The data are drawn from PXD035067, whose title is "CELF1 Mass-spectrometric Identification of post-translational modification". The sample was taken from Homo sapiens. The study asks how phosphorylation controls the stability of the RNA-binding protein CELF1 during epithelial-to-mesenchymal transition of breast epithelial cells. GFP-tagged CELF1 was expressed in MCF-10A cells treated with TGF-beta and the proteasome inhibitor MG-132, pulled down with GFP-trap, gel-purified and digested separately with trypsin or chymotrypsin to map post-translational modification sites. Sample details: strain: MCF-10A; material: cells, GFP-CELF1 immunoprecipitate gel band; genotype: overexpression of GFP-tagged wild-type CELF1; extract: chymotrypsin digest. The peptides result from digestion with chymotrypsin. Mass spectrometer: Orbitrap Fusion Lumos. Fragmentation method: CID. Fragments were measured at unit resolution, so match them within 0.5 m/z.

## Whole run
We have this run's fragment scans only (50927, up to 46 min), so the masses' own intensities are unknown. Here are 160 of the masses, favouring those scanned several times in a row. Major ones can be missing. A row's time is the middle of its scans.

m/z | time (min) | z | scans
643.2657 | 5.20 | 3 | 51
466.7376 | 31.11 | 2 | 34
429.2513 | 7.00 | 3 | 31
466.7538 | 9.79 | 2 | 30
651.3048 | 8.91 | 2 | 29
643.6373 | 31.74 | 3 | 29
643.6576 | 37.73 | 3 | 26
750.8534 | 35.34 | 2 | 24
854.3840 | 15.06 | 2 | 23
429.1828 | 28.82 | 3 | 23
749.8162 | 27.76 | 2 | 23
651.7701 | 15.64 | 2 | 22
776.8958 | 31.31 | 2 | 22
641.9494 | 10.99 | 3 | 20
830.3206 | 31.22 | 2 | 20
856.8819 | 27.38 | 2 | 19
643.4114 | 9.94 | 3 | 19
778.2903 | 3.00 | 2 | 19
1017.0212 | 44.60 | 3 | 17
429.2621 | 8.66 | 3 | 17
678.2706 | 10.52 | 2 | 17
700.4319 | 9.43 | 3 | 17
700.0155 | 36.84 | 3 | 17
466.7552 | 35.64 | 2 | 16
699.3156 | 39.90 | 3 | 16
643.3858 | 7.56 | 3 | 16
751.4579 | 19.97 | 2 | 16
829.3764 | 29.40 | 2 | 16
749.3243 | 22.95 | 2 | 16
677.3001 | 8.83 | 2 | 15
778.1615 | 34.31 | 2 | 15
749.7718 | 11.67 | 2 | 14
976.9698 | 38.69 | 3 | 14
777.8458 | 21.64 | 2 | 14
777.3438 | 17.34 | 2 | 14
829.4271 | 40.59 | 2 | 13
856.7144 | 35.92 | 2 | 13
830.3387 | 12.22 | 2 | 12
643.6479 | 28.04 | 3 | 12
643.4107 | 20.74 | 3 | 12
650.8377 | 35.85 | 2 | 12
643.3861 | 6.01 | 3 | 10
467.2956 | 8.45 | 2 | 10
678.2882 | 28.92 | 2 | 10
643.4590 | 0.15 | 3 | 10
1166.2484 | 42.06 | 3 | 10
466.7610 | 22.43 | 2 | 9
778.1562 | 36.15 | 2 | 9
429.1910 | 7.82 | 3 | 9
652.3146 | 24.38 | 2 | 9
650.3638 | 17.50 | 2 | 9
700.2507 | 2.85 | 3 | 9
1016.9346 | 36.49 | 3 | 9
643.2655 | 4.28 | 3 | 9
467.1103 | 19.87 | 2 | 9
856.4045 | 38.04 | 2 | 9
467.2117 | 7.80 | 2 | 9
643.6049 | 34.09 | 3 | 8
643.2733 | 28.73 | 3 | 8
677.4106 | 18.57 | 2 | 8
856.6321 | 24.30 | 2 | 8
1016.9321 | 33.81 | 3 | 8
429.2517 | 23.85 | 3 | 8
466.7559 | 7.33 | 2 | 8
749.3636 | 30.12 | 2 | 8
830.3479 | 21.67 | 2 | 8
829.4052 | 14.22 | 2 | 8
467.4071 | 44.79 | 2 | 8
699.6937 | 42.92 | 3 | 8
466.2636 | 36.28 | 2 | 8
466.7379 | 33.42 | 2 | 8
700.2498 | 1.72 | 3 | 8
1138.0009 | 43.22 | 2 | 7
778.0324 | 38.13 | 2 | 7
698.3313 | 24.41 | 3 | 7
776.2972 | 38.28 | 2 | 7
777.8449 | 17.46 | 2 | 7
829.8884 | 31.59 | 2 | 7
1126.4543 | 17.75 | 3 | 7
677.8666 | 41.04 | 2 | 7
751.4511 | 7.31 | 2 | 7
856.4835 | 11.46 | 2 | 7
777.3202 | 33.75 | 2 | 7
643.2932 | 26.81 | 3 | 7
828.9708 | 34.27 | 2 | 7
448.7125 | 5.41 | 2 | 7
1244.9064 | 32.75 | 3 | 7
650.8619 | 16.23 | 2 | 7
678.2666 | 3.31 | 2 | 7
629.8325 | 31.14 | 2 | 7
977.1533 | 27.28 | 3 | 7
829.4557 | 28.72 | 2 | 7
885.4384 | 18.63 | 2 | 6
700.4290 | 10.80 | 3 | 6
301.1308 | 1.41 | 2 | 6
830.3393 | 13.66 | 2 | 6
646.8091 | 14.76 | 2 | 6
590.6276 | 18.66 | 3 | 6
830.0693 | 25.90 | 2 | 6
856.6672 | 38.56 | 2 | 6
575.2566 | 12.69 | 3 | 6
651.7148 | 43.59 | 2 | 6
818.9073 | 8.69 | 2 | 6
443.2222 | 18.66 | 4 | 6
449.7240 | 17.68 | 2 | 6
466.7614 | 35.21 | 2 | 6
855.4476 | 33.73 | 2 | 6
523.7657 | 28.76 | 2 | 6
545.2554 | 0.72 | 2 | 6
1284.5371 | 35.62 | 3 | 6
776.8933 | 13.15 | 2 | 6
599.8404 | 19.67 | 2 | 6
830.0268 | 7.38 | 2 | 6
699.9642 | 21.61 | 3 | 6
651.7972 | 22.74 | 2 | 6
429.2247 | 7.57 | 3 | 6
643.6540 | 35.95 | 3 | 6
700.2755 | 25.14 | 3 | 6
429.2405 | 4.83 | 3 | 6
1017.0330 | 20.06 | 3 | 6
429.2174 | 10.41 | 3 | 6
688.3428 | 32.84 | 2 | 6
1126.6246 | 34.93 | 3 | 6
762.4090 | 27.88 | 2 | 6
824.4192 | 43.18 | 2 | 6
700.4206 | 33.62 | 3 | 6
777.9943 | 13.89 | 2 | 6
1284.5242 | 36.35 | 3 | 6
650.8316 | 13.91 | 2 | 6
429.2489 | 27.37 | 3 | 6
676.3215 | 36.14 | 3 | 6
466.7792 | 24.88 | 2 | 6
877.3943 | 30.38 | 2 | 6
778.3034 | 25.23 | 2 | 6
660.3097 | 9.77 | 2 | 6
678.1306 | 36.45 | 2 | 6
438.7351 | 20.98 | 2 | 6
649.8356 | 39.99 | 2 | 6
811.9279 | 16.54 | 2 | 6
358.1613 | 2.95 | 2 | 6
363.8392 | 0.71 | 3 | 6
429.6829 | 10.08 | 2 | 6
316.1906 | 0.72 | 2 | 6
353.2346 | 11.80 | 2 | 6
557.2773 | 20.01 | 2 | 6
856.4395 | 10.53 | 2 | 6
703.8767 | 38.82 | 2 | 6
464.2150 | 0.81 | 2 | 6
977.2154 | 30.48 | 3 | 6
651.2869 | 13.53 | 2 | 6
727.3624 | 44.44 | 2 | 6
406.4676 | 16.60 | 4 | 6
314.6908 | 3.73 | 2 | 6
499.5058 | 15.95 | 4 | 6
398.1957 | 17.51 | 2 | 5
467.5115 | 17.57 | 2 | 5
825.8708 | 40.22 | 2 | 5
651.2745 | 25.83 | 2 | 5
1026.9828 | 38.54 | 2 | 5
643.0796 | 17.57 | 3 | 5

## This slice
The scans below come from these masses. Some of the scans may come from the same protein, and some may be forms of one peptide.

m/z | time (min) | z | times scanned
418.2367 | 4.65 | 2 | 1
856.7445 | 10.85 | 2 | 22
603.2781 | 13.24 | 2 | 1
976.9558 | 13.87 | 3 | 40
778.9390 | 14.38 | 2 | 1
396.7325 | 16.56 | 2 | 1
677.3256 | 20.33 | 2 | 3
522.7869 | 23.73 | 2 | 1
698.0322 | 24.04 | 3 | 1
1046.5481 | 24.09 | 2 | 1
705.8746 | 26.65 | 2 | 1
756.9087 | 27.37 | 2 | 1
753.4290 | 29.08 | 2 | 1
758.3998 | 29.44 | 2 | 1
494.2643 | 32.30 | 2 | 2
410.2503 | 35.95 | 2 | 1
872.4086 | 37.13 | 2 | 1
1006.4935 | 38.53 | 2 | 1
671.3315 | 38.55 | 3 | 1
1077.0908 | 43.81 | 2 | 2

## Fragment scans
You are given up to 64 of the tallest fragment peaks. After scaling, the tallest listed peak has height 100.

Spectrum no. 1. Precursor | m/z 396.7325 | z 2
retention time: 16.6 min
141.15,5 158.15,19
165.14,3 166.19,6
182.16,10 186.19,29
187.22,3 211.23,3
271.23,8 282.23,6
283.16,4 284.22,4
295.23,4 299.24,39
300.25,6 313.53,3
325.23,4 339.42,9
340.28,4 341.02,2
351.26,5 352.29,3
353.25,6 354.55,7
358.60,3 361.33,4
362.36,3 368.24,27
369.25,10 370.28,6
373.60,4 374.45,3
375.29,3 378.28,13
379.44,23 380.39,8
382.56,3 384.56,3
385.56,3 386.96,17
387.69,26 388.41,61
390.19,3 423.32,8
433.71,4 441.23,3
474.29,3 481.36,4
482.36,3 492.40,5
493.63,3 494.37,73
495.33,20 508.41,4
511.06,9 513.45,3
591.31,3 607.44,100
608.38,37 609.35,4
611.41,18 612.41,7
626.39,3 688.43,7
Matched peaks: 158.15 (a2), 182.16 (y1), 186.19 (b2), 271.23 (a3), 282.23 (b3-NH3), 295.23 (y2), 299.24 (b3), 353.25 (b4-NH3), 370.28 (b4), 387.69 (parent-H2O++), 423.32 (y3), 481.36 (b5-NH3), 494.37 (y4), 495.33 (y4 13C), 607.44 (y5), 608.38 (y5 13C), 611.41 (b6), 612.41 (b6 13C)
Likeliest peptide: NALAKIY
Chance of being right: 0.98
Close rivals: none in contention
Protein: Clathrin heavy chain 1 (CLTC, Q00610) (or a close relative)

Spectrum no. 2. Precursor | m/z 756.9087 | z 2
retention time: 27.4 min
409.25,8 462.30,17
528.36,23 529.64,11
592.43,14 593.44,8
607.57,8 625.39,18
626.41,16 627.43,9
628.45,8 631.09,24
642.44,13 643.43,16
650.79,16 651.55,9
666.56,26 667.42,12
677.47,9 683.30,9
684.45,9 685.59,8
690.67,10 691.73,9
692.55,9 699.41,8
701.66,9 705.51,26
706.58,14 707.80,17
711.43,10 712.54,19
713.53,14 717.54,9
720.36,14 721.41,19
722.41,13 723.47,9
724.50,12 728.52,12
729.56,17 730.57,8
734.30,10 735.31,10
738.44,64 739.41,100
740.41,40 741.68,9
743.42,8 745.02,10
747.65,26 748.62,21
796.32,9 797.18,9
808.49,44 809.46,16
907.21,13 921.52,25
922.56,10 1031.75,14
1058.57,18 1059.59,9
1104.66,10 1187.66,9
Matched peaks: 409.25 (y3), 592.43 (b5), 705.51 (b6), 706.58 (b6 13C), 808.49 (y7), 809.46 (y7 13C), 921.52 (y8), 922.56 (y8 13C), 1058.57 (y9), 1059.59 (y9 13C), 1104.66 (b10), 1187.66 (y10)
Likeliest peptide: VLIEHIGNLDRAY
Chance of being right: 0.99
Close rivals: none in contention
Protein: Clathrin heavy chain 1 (CLTC, Q00610) (or a close relative)

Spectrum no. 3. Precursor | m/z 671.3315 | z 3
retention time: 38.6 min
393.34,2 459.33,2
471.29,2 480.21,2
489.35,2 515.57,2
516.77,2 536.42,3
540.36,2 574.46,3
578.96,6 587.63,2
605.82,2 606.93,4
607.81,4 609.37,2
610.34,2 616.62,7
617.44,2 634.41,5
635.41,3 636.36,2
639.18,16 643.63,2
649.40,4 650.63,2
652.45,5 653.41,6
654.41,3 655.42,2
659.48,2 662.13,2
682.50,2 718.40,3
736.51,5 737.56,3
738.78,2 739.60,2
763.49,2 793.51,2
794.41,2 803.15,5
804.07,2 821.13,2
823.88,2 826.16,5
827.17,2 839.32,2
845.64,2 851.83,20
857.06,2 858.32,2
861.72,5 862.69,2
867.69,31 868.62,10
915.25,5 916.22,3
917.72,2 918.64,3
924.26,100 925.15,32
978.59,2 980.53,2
Matched peaks: 536.42 (y4), 574.46 (b10++), 639.18 (b11++), 649.40 (y5), 682.50 (b12++), 736.51 (y6), 803.15 (b14++), 867.69 (b15++), 924.26 (b16++)
Likeliest peptide: IKNFGEEVDDESLKELF
Chance of being right: 0.99
Close rivals: none in contention
Protein: Polyadenylate-binding protein 4 (PABPC4, Q13310)

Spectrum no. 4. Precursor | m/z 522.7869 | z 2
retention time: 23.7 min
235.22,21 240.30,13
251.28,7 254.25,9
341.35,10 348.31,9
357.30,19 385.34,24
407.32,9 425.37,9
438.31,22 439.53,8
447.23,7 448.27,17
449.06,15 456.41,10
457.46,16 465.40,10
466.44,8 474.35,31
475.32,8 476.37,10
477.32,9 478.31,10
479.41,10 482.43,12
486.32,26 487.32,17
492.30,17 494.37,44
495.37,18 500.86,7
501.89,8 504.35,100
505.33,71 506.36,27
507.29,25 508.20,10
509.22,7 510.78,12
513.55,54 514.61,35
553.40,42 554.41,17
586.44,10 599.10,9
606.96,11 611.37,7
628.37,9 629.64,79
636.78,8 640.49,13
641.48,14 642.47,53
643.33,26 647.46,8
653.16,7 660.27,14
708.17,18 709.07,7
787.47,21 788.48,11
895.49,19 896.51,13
Matched peaks: 240.30 (b2-H2O), 385.34 (y4), 456.41 (y5), 474.35 (b4-H2O), 492.30 (b4), 513.55 (parent-H2O++), 553.40 (y6), 554.41 (y6 13C), 640.49 (y7), 642.47 (b6-H2O), 660.27 (b6), 787.47 (y8), 788.48 (y8 13C), 895.49 (b9-H2O)
Likeliest peptide: EKFSPAGPVL
Chance of being right: 0.99
Close rivals: none in contention
Protein: Polyadenylate-binding protein 4 (PABPC4, Q13310)

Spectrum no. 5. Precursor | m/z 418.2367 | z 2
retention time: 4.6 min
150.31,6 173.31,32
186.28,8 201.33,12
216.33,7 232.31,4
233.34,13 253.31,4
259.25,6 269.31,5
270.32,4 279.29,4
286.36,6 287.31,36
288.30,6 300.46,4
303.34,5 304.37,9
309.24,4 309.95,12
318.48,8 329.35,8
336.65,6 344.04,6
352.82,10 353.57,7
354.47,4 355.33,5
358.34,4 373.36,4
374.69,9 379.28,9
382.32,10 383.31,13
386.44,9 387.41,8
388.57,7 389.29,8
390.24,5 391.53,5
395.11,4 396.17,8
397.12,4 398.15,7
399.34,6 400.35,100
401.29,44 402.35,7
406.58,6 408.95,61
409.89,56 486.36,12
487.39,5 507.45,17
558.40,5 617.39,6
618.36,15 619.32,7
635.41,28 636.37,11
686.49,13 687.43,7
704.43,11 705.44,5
Matched peaks: 150.31 (y1), 173.31 (a2), 201.33 (b2), 329.35 (b3), 379.28 (y3), 408.95 (parent-H2O++), 507.45 (y4), 558.40 (b5), 617.39 (y5-H2O), 618.36 (y5-NH3), 619.32 (y5-NH3 13C), 635.41 (y5), 636.37 (y5 13C), 686.49 (b6), 687.43 (b6 13C)
Likeliest peptide: SLQKTKM
Chance of being right: 0.98
Close rivals: none in contention
Protein: T-complex protein 1 subunit alpha (TCP1, P17987)

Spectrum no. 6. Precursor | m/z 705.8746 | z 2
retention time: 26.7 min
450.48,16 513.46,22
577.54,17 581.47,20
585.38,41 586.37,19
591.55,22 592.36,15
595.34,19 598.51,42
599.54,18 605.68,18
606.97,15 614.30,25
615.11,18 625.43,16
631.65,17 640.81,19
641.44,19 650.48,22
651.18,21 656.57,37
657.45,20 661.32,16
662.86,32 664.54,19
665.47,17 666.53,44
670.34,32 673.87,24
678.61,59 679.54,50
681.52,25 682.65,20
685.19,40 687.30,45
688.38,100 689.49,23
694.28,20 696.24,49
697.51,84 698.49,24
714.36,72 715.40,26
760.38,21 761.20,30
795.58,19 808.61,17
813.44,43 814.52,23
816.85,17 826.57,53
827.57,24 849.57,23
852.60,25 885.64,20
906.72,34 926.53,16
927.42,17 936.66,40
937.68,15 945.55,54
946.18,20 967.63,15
Matched peaks: 581.47 (b6-NH3), 585.38 (y6), 586.37 (y6 13C), 598.51 (b6), 599.54 (b6 13C), 670.34 (y13++), 714.36 (y7), 715.40 (y7 13C), 808.61 (b8-H2O), 813.44 (y8), 814.52 (y8 13C), 826.57 (b8), 827.57 (b8 13C), 926.53 (y9)
Likeliest peptide: ALKATLVESSTSGF
Chance of being right: 0.90
Close rivals: none in contention
Protein: Nuclear autoantigenic sperm protein (NASP, P49321)

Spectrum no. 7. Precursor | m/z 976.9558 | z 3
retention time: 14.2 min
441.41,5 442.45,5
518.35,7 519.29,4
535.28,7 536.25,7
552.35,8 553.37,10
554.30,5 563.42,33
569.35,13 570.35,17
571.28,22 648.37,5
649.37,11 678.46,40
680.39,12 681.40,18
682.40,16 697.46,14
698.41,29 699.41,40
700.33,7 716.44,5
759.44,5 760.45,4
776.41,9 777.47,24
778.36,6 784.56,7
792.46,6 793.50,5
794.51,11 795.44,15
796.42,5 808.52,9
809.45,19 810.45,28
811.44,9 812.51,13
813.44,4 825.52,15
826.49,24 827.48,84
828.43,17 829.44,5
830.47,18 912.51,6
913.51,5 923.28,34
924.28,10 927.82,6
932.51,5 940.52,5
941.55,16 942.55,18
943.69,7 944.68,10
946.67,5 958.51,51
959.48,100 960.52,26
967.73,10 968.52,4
Matched peaks: no assignments
Likeliest peptide: unknown

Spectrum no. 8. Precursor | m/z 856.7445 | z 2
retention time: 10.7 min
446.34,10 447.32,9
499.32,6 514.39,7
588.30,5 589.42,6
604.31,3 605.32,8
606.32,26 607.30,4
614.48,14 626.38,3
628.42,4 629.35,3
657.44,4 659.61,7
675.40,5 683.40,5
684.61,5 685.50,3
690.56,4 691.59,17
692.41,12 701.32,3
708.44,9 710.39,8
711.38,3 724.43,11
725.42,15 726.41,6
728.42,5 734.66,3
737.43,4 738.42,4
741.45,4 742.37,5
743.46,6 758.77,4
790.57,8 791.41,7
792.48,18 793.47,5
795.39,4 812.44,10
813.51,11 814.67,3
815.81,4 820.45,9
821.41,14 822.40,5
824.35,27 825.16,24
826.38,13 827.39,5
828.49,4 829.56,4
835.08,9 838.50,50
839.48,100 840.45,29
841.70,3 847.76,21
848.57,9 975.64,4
Matched peaks: no assignments
Likeliest peptide: no confident match

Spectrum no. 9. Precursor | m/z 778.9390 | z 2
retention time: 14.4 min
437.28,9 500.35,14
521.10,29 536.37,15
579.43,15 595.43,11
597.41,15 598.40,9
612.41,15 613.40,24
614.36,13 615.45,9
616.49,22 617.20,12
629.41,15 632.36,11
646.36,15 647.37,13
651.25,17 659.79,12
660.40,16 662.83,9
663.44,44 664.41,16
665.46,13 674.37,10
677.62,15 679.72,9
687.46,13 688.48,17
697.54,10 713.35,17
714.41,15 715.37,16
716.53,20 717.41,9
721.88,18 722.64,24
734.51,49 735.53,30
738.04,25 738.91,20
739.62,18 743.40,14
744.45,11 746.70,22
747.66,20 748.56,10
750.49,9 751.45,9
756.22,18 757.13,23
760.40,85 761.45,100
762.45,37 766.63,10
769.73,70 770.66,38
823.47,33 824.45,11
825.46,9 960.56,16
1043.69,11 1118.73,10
Matched peaks: 579.43 (b5-H2O), 597.41 (b5), 716.53 (b6-H2O), 734.51 (b6), 735.53 (b6 13C), 769.73 (parent-H2O++), 823.47 (y8), 824.45 (y8 13C), 960.56 (y9), 1118.73 (b10)
Likeliest peptide: VKQKIHPTSVISGY
Chance of being right: 0.99
Close rivals: none in contention
Protein: T-complex protein 1 subunit alpha (TCP1, P17987)

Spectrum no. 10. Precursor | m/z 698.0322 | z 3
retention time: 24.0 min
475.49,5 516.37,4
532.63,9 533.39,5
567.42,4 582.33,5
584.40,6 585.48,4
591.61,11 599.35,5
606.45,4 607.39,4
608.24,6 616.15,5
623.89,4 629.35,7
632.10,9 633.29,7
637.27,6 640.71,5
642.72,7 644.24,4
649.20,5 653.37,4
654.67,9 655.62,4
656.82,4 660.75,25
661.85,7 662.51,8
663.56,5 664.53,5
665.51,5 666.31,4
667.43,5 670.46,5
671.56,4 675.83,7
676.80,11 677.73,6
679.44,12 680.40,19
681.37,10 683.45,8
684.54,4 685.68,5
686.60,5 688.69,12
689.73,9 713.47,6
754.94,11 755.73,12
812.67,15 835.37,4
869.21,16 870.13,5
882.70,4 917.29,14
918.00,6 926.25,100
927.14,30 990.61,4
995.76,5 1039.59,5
Matched peaks: 532.63 (y8++), 584.40 (b5), 754.94 (y12++), 812.67 (y13++), 869.21 (y14++), 926.25 (y15++)
Likeliest peptide: IKNLDDTIDDEKLRKEF
Chance of being right: 0.99
Close rivals: none in contention
Protein: Polyadenylate-binding protein 4 (PABPC4, Q13310)

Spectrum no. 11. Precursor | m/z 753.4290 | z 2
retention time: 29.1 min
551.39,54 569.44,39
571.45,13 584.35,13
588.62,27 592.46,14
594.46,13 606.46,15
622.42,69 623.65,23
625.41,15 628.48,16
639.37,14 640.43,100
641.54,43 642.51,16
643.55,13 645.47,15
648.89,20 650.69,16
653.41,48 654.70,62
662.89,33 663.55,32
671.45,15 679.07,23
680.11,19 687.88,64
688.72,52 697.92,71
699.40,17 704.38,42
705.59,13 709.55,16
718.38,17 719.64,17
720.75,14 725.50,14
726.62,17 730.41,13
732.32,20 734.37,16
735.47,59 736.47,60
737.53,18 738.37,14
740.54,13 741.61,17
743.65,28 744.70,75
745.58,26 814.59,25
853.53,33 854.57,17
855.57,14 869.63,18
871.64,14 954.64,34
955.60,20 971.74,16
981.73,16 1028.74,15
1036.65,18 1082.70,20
Matched peaks: 571.45 (b5), 699.40 (b6), 744.70 (parent-H2O++), 869.63 (b8), 1036.65 (y9), 1082.70 (b10)
Likeliest peptide: KDIITKVANVELY
Chance of being right: 0.98
Close rivals: none in contention
Protein: Clathrin heavy chain 1 (CLTC, Q00610)

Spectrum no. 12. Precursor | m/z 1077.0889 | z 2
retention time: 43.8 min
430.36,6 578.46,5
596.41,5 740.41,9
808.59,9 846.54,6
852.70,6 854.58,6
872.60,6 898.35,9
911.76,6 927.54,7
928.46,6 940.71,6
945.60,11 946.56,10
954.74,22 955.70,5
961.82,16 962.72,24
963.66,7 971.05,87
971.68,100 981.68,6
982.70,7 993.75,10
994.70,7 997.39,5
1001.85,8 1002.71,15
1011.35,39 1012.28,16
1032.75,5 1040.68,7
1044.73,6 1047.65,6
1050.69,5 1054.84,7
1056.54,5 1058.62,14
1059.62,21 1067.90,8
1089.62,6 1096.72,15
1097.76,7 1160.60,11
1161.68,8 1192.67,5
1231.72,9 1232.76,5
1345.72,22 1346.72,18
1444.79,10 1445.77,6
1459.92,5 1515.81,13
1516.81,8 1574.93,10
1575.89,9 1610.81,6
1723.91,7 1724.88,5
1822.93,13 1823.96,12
Matched peaks: 430.36 (y4), 808.59 (b8), 846.54 (y8), 971.05 (y19++), 993.75 (b10), 994.70 (b10 13C), 1002.71 (b20-H2O++), 1011.35 (b20++), 1047.65 (b11-NH3), 1089.62 (y10), 1160.60 (y11), 1161.68 (y11 13C), 1192.67 (b12), 1231.72 (y12), 1232.76 (y12 13C), 1345.72 (y13), 1346.72 (y13 13C), 1444.79 (y14), 1445.77 (y14 13C), 1515.81 (y15), 1516.81 (y15 13C), 1610.81 (b16), 1723.91 (b17), 1724.88 (b17 13C), 1822.93 (b18), 1823.96 (b18 13C)
Likeliest peptide: VIPNTLAVNAAQDSTDLVAKL
Chance of being right: 0.99
Close rivals: none in contention
Protein: T-complex protein 1 subunit alpha (TCP1, P17987)

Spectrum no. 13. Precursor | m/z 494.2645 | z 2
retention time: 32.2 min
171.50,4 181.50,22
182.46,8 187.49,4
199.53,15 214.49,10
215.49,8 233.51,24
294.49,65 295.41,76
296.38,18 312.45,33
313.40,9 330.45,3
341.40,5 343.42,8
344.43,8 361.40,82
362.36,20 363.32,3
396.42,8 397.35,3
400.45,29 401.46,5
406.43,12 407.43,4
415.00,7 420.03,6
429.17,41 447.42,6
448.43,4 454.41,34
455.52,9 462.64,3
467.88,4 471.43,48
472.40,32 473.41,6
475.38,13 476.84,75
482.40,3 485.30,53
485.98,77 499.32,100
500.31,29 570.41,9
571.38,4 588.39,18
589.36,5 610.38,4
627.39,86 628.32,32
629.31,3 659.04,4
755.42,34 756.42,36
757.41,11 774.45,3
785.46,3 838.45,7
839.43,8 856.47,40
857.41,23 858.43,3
Matched peaks: 361.40 (y3), 362.36 (y3 13C), 400.45 (b3), 401.46 (b3 13C), 485.30 (parent-H2O++), 499.32 (b4), 500.31 (b4 13C), 570.41 (y5-H2O), 588.39 (y5), 589.36 (y5 13C), 610.38 (b5-NH3), 627.39 (b5), 628.32 (b5 13C), 755.42 (b6), 774.45 (y6), 838.45 (b7-H2O), 839.43 (b7-NH3), 856.47 (b7), 857.41 (b7 13C)
Likeliest peptide: VNWVQQTL
Chance of being right: 0.95
Close rivals: none in contention
Protein: Chymotrypsinogen A (P00766, Bos taurus), a common contaminant

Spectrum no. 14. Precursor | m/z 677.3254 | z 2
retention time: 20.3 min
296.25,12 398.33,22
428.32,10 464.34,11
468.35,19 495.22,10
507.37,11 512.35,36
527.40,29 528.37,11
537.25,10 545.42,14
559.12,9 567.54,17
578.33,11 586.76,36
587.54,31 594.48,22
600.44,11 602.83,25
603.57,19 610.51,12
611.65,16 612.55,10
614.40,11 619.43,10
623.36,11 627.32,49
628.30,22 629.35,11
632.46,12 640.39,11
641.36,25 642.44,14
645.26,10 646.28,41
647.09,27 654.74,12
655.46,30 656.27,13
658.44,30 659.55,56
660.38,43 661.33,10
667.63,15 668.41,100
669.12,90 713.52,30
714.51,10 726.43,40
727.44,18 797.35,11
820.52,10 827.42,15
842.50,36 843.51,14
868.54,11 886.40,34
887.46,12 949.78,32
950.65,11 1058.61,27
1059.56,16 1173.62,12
Matched peaks: 296.25 (y2), 428.32 (b4), 495.22 (y4-NH3), 512.35 (y4), 527.40 (b5), 528.37 (b5 13C), 614.40 (b6), 641.36 (y5), 642.44 (y5 13C), 668.41 (parent-H2O++), 713.52 (b7), 714.51 (b7 13C), 827.42 (y7), 842.50 (b8), 843.51 (b8 13C), 1058.61 (b10), 1059.56 (b10 13C)
Likeliest peptide: KLGEVSVESENY
Chance of being right: 0.99
Close rivals: none in contention
Protein: Nuclear autoantigenic sperm protein (NASP, P49321)

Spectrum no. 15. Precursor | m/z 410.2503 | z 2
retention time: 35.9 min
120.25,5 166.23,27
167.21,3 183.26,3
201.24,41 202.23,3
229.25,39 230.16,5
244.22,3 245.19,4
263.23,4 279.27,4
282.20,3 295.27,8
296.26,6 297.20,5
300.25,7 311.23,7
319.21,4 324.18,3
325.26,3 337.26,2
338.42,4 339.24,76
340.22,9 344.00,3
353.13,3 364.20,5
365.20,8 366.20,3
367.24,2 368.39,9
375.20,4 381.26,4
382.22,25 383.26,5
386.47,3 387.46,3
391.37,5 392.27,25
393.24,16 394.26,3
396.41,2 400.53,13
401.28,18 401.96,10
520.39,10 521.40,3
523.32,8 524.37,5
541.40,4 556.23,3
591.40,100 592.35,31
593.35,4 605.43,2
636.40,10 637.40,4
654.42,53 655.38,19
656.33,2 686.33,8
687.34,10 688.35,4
Matched peaks: 120.25 (imm. F), 166.23 (y1), 201.24 (a2), 229.25 (b2), 279.27 (y2), 282.20 (b3-H2O), 300.25 (b3), 401.28 (parent-H2O++), 520.39 (y4), 521.40 (y4 13C), 523.32 (b5-H2O), 541.40 (b5), 591.40 (y5), 592.35 (y5 13C), 636.40 (b6-H2O), 654.42 (b6), 655.38 (b6 13C)
Likeliest peptide: LDAIKLF
Chance of being right: 0.60
Close rivals: none in contention

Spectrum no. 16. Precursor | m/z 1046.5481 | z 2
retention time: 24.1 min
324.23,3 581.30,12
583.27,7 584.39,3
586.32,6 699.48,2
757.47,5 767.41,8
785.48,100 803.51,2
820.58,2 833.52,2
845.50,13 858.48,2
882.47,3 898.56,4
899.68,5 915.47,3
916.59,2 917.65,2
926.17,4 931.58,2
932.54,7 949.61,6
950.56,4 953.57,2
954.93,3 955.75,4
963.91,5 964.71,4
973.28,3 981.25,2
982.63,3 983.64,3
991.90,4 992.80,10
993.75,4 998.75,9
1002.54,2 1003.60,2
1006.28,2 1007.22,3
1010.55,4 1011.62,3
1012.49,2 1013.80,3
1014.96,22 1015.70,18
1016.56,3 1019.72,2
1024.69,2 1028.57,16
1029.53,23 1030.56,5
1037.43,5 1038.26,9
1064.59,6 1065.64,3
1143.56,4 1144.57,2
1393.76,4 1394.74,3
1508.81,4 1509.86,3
Matched peaks: 581.30 (y9-H2O++), 699.48 (b6), 820.58 (y6), 926.17 (y15++), 931.58 (y7-H2O), 932.54 (y7-NH3), 949.61 (y7), 950.56 (y7 13C), 1010.55 (b9-H2O), 1028.57 (b9), 1064.59 (y8), 1065.64 (y8 13C), 1143.56 (b10), 1144.57 (b10 13C), 1393.76 (y11), 1394.74 (y11 13C), 1508.81 (y12), 1509.86 (y12 13C)
Likeliest peptide: IKNLDDTIDDEKLRKEF
Chance of being right: 0.99
Close rivals: none in contention
Protein: Polyadenylate-binding protein 4 (PABPC4, Q13310)

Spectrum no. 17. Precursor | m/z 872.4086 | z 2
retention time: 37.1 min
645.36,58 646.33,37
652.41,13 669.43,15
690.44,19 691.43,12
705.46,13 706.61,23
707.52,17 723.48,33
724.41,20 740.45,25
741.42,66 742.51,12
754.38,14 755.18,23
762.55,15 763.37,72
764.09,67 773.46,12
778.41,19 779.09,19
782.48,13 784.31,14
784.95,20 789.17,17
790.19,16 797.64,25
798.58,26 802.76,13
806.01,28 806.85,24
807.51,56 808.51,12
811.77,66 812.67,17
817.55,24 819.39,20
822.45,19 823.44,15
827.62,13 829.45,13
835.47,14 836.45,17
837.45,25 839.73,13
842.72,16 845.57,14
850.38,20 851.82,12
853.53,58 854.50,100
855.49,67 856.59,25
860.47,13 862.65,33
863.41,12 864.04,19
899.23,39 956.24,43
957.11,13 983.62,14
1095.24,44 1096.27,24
Matched peaks: 807.51 (b7), 808.51 (b7 13C), 822.45 (y7)
Likeliest peptide: RTSIDAYDNFDNISL
Chance of being right: 0.90
Close rivals: none in contention
Protein: Clathrin heavy chain 1 (CLTC, Q00610)

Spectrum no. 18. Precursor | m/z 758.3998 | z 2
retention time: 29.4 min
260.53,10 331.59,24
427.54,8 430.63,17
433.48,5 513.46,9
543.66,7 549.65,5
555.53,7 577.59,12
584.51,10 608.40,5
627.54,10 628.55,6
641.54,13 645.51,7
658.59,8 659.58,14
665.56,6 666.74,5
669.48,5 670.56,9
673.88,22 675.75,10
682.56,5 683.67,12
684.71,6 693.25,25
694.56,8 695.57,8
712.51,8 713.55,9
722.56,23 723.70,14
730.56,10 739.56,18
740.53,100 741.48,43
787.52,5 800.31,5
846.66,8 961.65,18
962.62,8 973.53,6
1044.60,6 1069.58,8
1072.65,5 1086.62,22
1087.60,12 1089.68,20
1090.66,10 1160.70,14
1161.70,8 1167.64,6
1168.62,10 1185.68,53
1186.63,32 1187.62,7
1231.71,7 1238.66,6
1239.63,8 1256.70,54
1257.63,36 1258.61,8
Against scan 12, the neutral mass is about 637.38 Da lighter. Shared peaks include that scan's y8, y10, y11 and y12. Shifted by that mass: scan 12's b12 to 555.53 (b6 here), b16 to 973.53 (b10 here), b17 to 1086.62 (b11 here), b18 to 1185.68 (b12 here).
Matched peaks: 555.53 (b6), 641.54 (y6-NH3), 658.59 (y6), 670.56 (b7), 846.66 (y8), 961.65 (y9), 962.62 (y9 13C), 973.53 (b10), 1069.58 (b11-NH3), 1072.65 (y10-NH3), 1086.62 (b11), 1087.60 (b11 13C), 1089.68 (y10), 1090.66 (y10 13C), 1160.70 (y11), 1161.70 (y11 13C), 1167.64 (b12-H2O), 1168.62 (b12-NH3), 1185.68 (b12), 1186.63 (b12 13C), 1231.71 (y12), 1238.66 (b13-H2O), 1239.63 (b13-NH3), 1256.70 (b13), 1257.63 (b13 13C)
Likeliest peptide: AVNAAQDSTDLVAKL
Chance of being right: 0.99
Close rivals: none in contention
Protein: T-complex protein 1 subunit alpha (TCP1, P17987)

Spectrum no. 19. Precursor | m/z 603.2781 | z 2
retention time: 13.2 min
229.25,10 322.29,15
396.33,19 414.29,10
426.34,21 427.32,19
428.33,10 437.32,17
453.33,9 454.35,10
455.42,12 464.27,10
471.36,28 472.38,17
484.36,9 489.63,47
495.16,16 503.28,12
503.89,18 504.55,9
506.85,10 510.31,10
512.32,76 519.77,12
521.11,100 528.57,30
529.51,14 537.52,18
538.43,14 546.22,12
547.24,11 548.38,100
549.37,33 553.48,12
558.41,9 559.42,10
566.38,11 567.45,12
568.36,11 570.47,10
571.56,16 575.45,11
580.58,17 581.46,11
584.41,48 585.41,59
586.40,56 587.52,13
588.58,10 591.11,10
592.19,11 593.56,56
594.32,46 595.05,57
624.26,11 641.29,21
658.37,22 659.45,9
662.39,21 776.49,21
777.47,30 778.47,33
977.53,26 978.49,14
Matched peaks: 229.25 (b2), 322.29 (y2), 489.63 (y8++), 521.11 (b9++), 548.38 (y4), 549.37 (y4 13C), 641.29 (b6-NH3), 658.37 (b6), 659.45 (b6 13C), 662.39 (y5), 776.49 (y6), 977.53 (y8), 978.49 (y8 13C)
Likeliest peptide: IDSNNNPERF
Chance of being right: 0.99
Close rivals: none in contention
Protein: Clathrin heavy chain 1 (CLTC, Q00610)

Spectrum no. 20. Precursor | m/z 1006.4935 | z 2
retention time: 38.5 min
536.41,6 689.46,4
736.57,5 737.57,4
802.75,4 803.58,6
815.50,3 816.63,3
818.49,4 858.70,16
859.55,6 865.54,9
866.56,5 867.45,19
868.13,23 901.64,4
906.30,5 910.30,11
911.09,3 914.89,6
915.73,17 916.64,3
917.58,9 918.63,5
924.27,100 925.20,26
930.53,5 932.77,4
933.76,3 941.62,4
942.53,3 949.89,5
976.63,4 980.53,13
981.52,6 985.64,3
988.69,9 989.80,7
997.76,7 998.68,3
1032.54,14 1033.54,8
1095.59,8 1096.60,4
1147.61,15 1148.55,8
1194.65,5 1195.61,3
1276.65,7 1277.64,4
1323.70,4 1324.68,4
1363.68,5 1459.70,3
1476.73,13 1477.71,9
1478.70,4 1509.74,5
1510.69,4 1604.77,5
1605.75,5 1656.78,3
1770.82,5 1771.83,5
The same neutral mass as scan 3, in a different charge state and at about the same time. Recurring here: scan 3's b15++, b16++, y4 and y6.
Matched peaks: 536.41 (y4), 689.46 (b6), 736.57 (y6), 818.49 (b7), 858.70 (b15-H2O++), 865.54 (y7), 866.56 (y7 13C), 867.45 (b15++), 917.58 (b8), 918.63 (b8 13C), 924.27 (b16++), 980.53 (y8), 981.52 (y8 13C), 1032.54 (b9), 1033.54 (b9 13C), 1095.59 (y9), 1096.60 (y9 13C), 1147.61 (b10), 1148.55 (b10 13C), 1194.65 (y10), 1195.61 (y10 13C), 1276.65 (b11), 1277.64 (b11 13C), 1323.70 (y11), 1324.68 (y11 13C), 1363.68 (b12), 1459.70 (b13-NH3), 1476.73 (b13), 1477.71 (b13 13C), 1509.74 (y13), 1510.69 (y13 13C), 1604.77 (b14), 1605.75 (b14 13C), 1656.78 (y14), 1770.82 (y15), 1771.83 (y15 13C)
Likeliest peptide: IKNFGEEVDDESLKELF
Chance of being right: 0.99
Close rivals: none in contention
Protein: Polyadenylate-binding protein 4 (PABPC4, Q13310)

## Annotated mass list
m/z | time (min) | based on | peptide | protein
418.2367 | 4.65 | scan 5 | SLQKTKM | TCP1
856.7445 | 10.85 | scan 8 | unassigned | -
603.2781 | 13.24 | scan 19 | IDSNNNPERF | CLTC
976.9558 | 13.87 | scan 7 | unassigned | -
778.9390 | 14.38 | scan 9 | VKQKIHPTSVISGY | TCP1
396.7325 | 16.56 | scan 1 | NALAKIY | CLTC (or a close relative)
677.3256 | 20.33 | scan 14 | KLGEVSVESENY | NASP
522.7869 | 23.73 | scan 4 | EKFSPAGPVL | PABPC4
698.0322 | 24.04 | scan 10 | IKNLDDTIDDEKLRKEF | PABPC4
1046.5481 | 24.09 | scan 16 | IKNLDDTIDDEKLRKEF | PABPC4
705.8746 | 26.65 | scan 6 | ALKATLVESSTSGF | NASP
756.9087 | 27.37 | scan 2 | VLIEHIGNLDRAY | CLTC (or a close relative)
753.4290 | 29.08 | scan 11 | KDIITKVANVELY | CLTC
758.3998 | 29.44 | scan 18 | AVNAAQDSTDLVAKL | TCP1
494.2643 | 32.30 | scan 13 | VNWVQQTL | Chymotrypsinogen A (P00766) of Bos taurus, a contaminant
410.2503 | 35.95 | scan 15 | LDAIKLF (uncertain) | -
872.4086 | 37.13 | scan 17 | RTSIDAYDNFDNISL | CLTC
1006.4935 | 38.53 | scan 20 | IKNFGEEVDDESLKELF | PABPC4
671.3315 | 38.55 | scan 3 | IKNFGEEVDDESLKELF | PABPC4
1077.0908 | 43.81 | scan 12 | VIPNTLAVNAAQDSTDLVAKL | TCP1

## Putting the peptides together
- Scans 1, 2, 11, 17 and 19: 5 peptides of Clathrin heavy chain 1 (CLTC, Q00610). These scans cover residues 877-893, 1084-1096, 1392-1404 and 1481-1495 of its 1675 residues. 2 of the peptides could also come from a close relative.
- Scans 3, 4, 10, 16 and 20: 3 peptides of Polyadenylate-binding protein 4 (PABPC4, Q13310). These scans cover residues 29-38, 195-211 and 298-314 of its 644 residues.
- Scans 5, 9, 12 and 18: 4 peptides of T-complex protein 1 subunit alpha (TCP1, P17987). These scans cover residues 108-121, 240-246 and 447-467 of its 556 residues.
- Scans 6 and 14: 2 peptides of Nuclear autoantigenic sperm protein (NASP, P49321). These scans cover residues 547-558 and 669-682 of its 788 residues.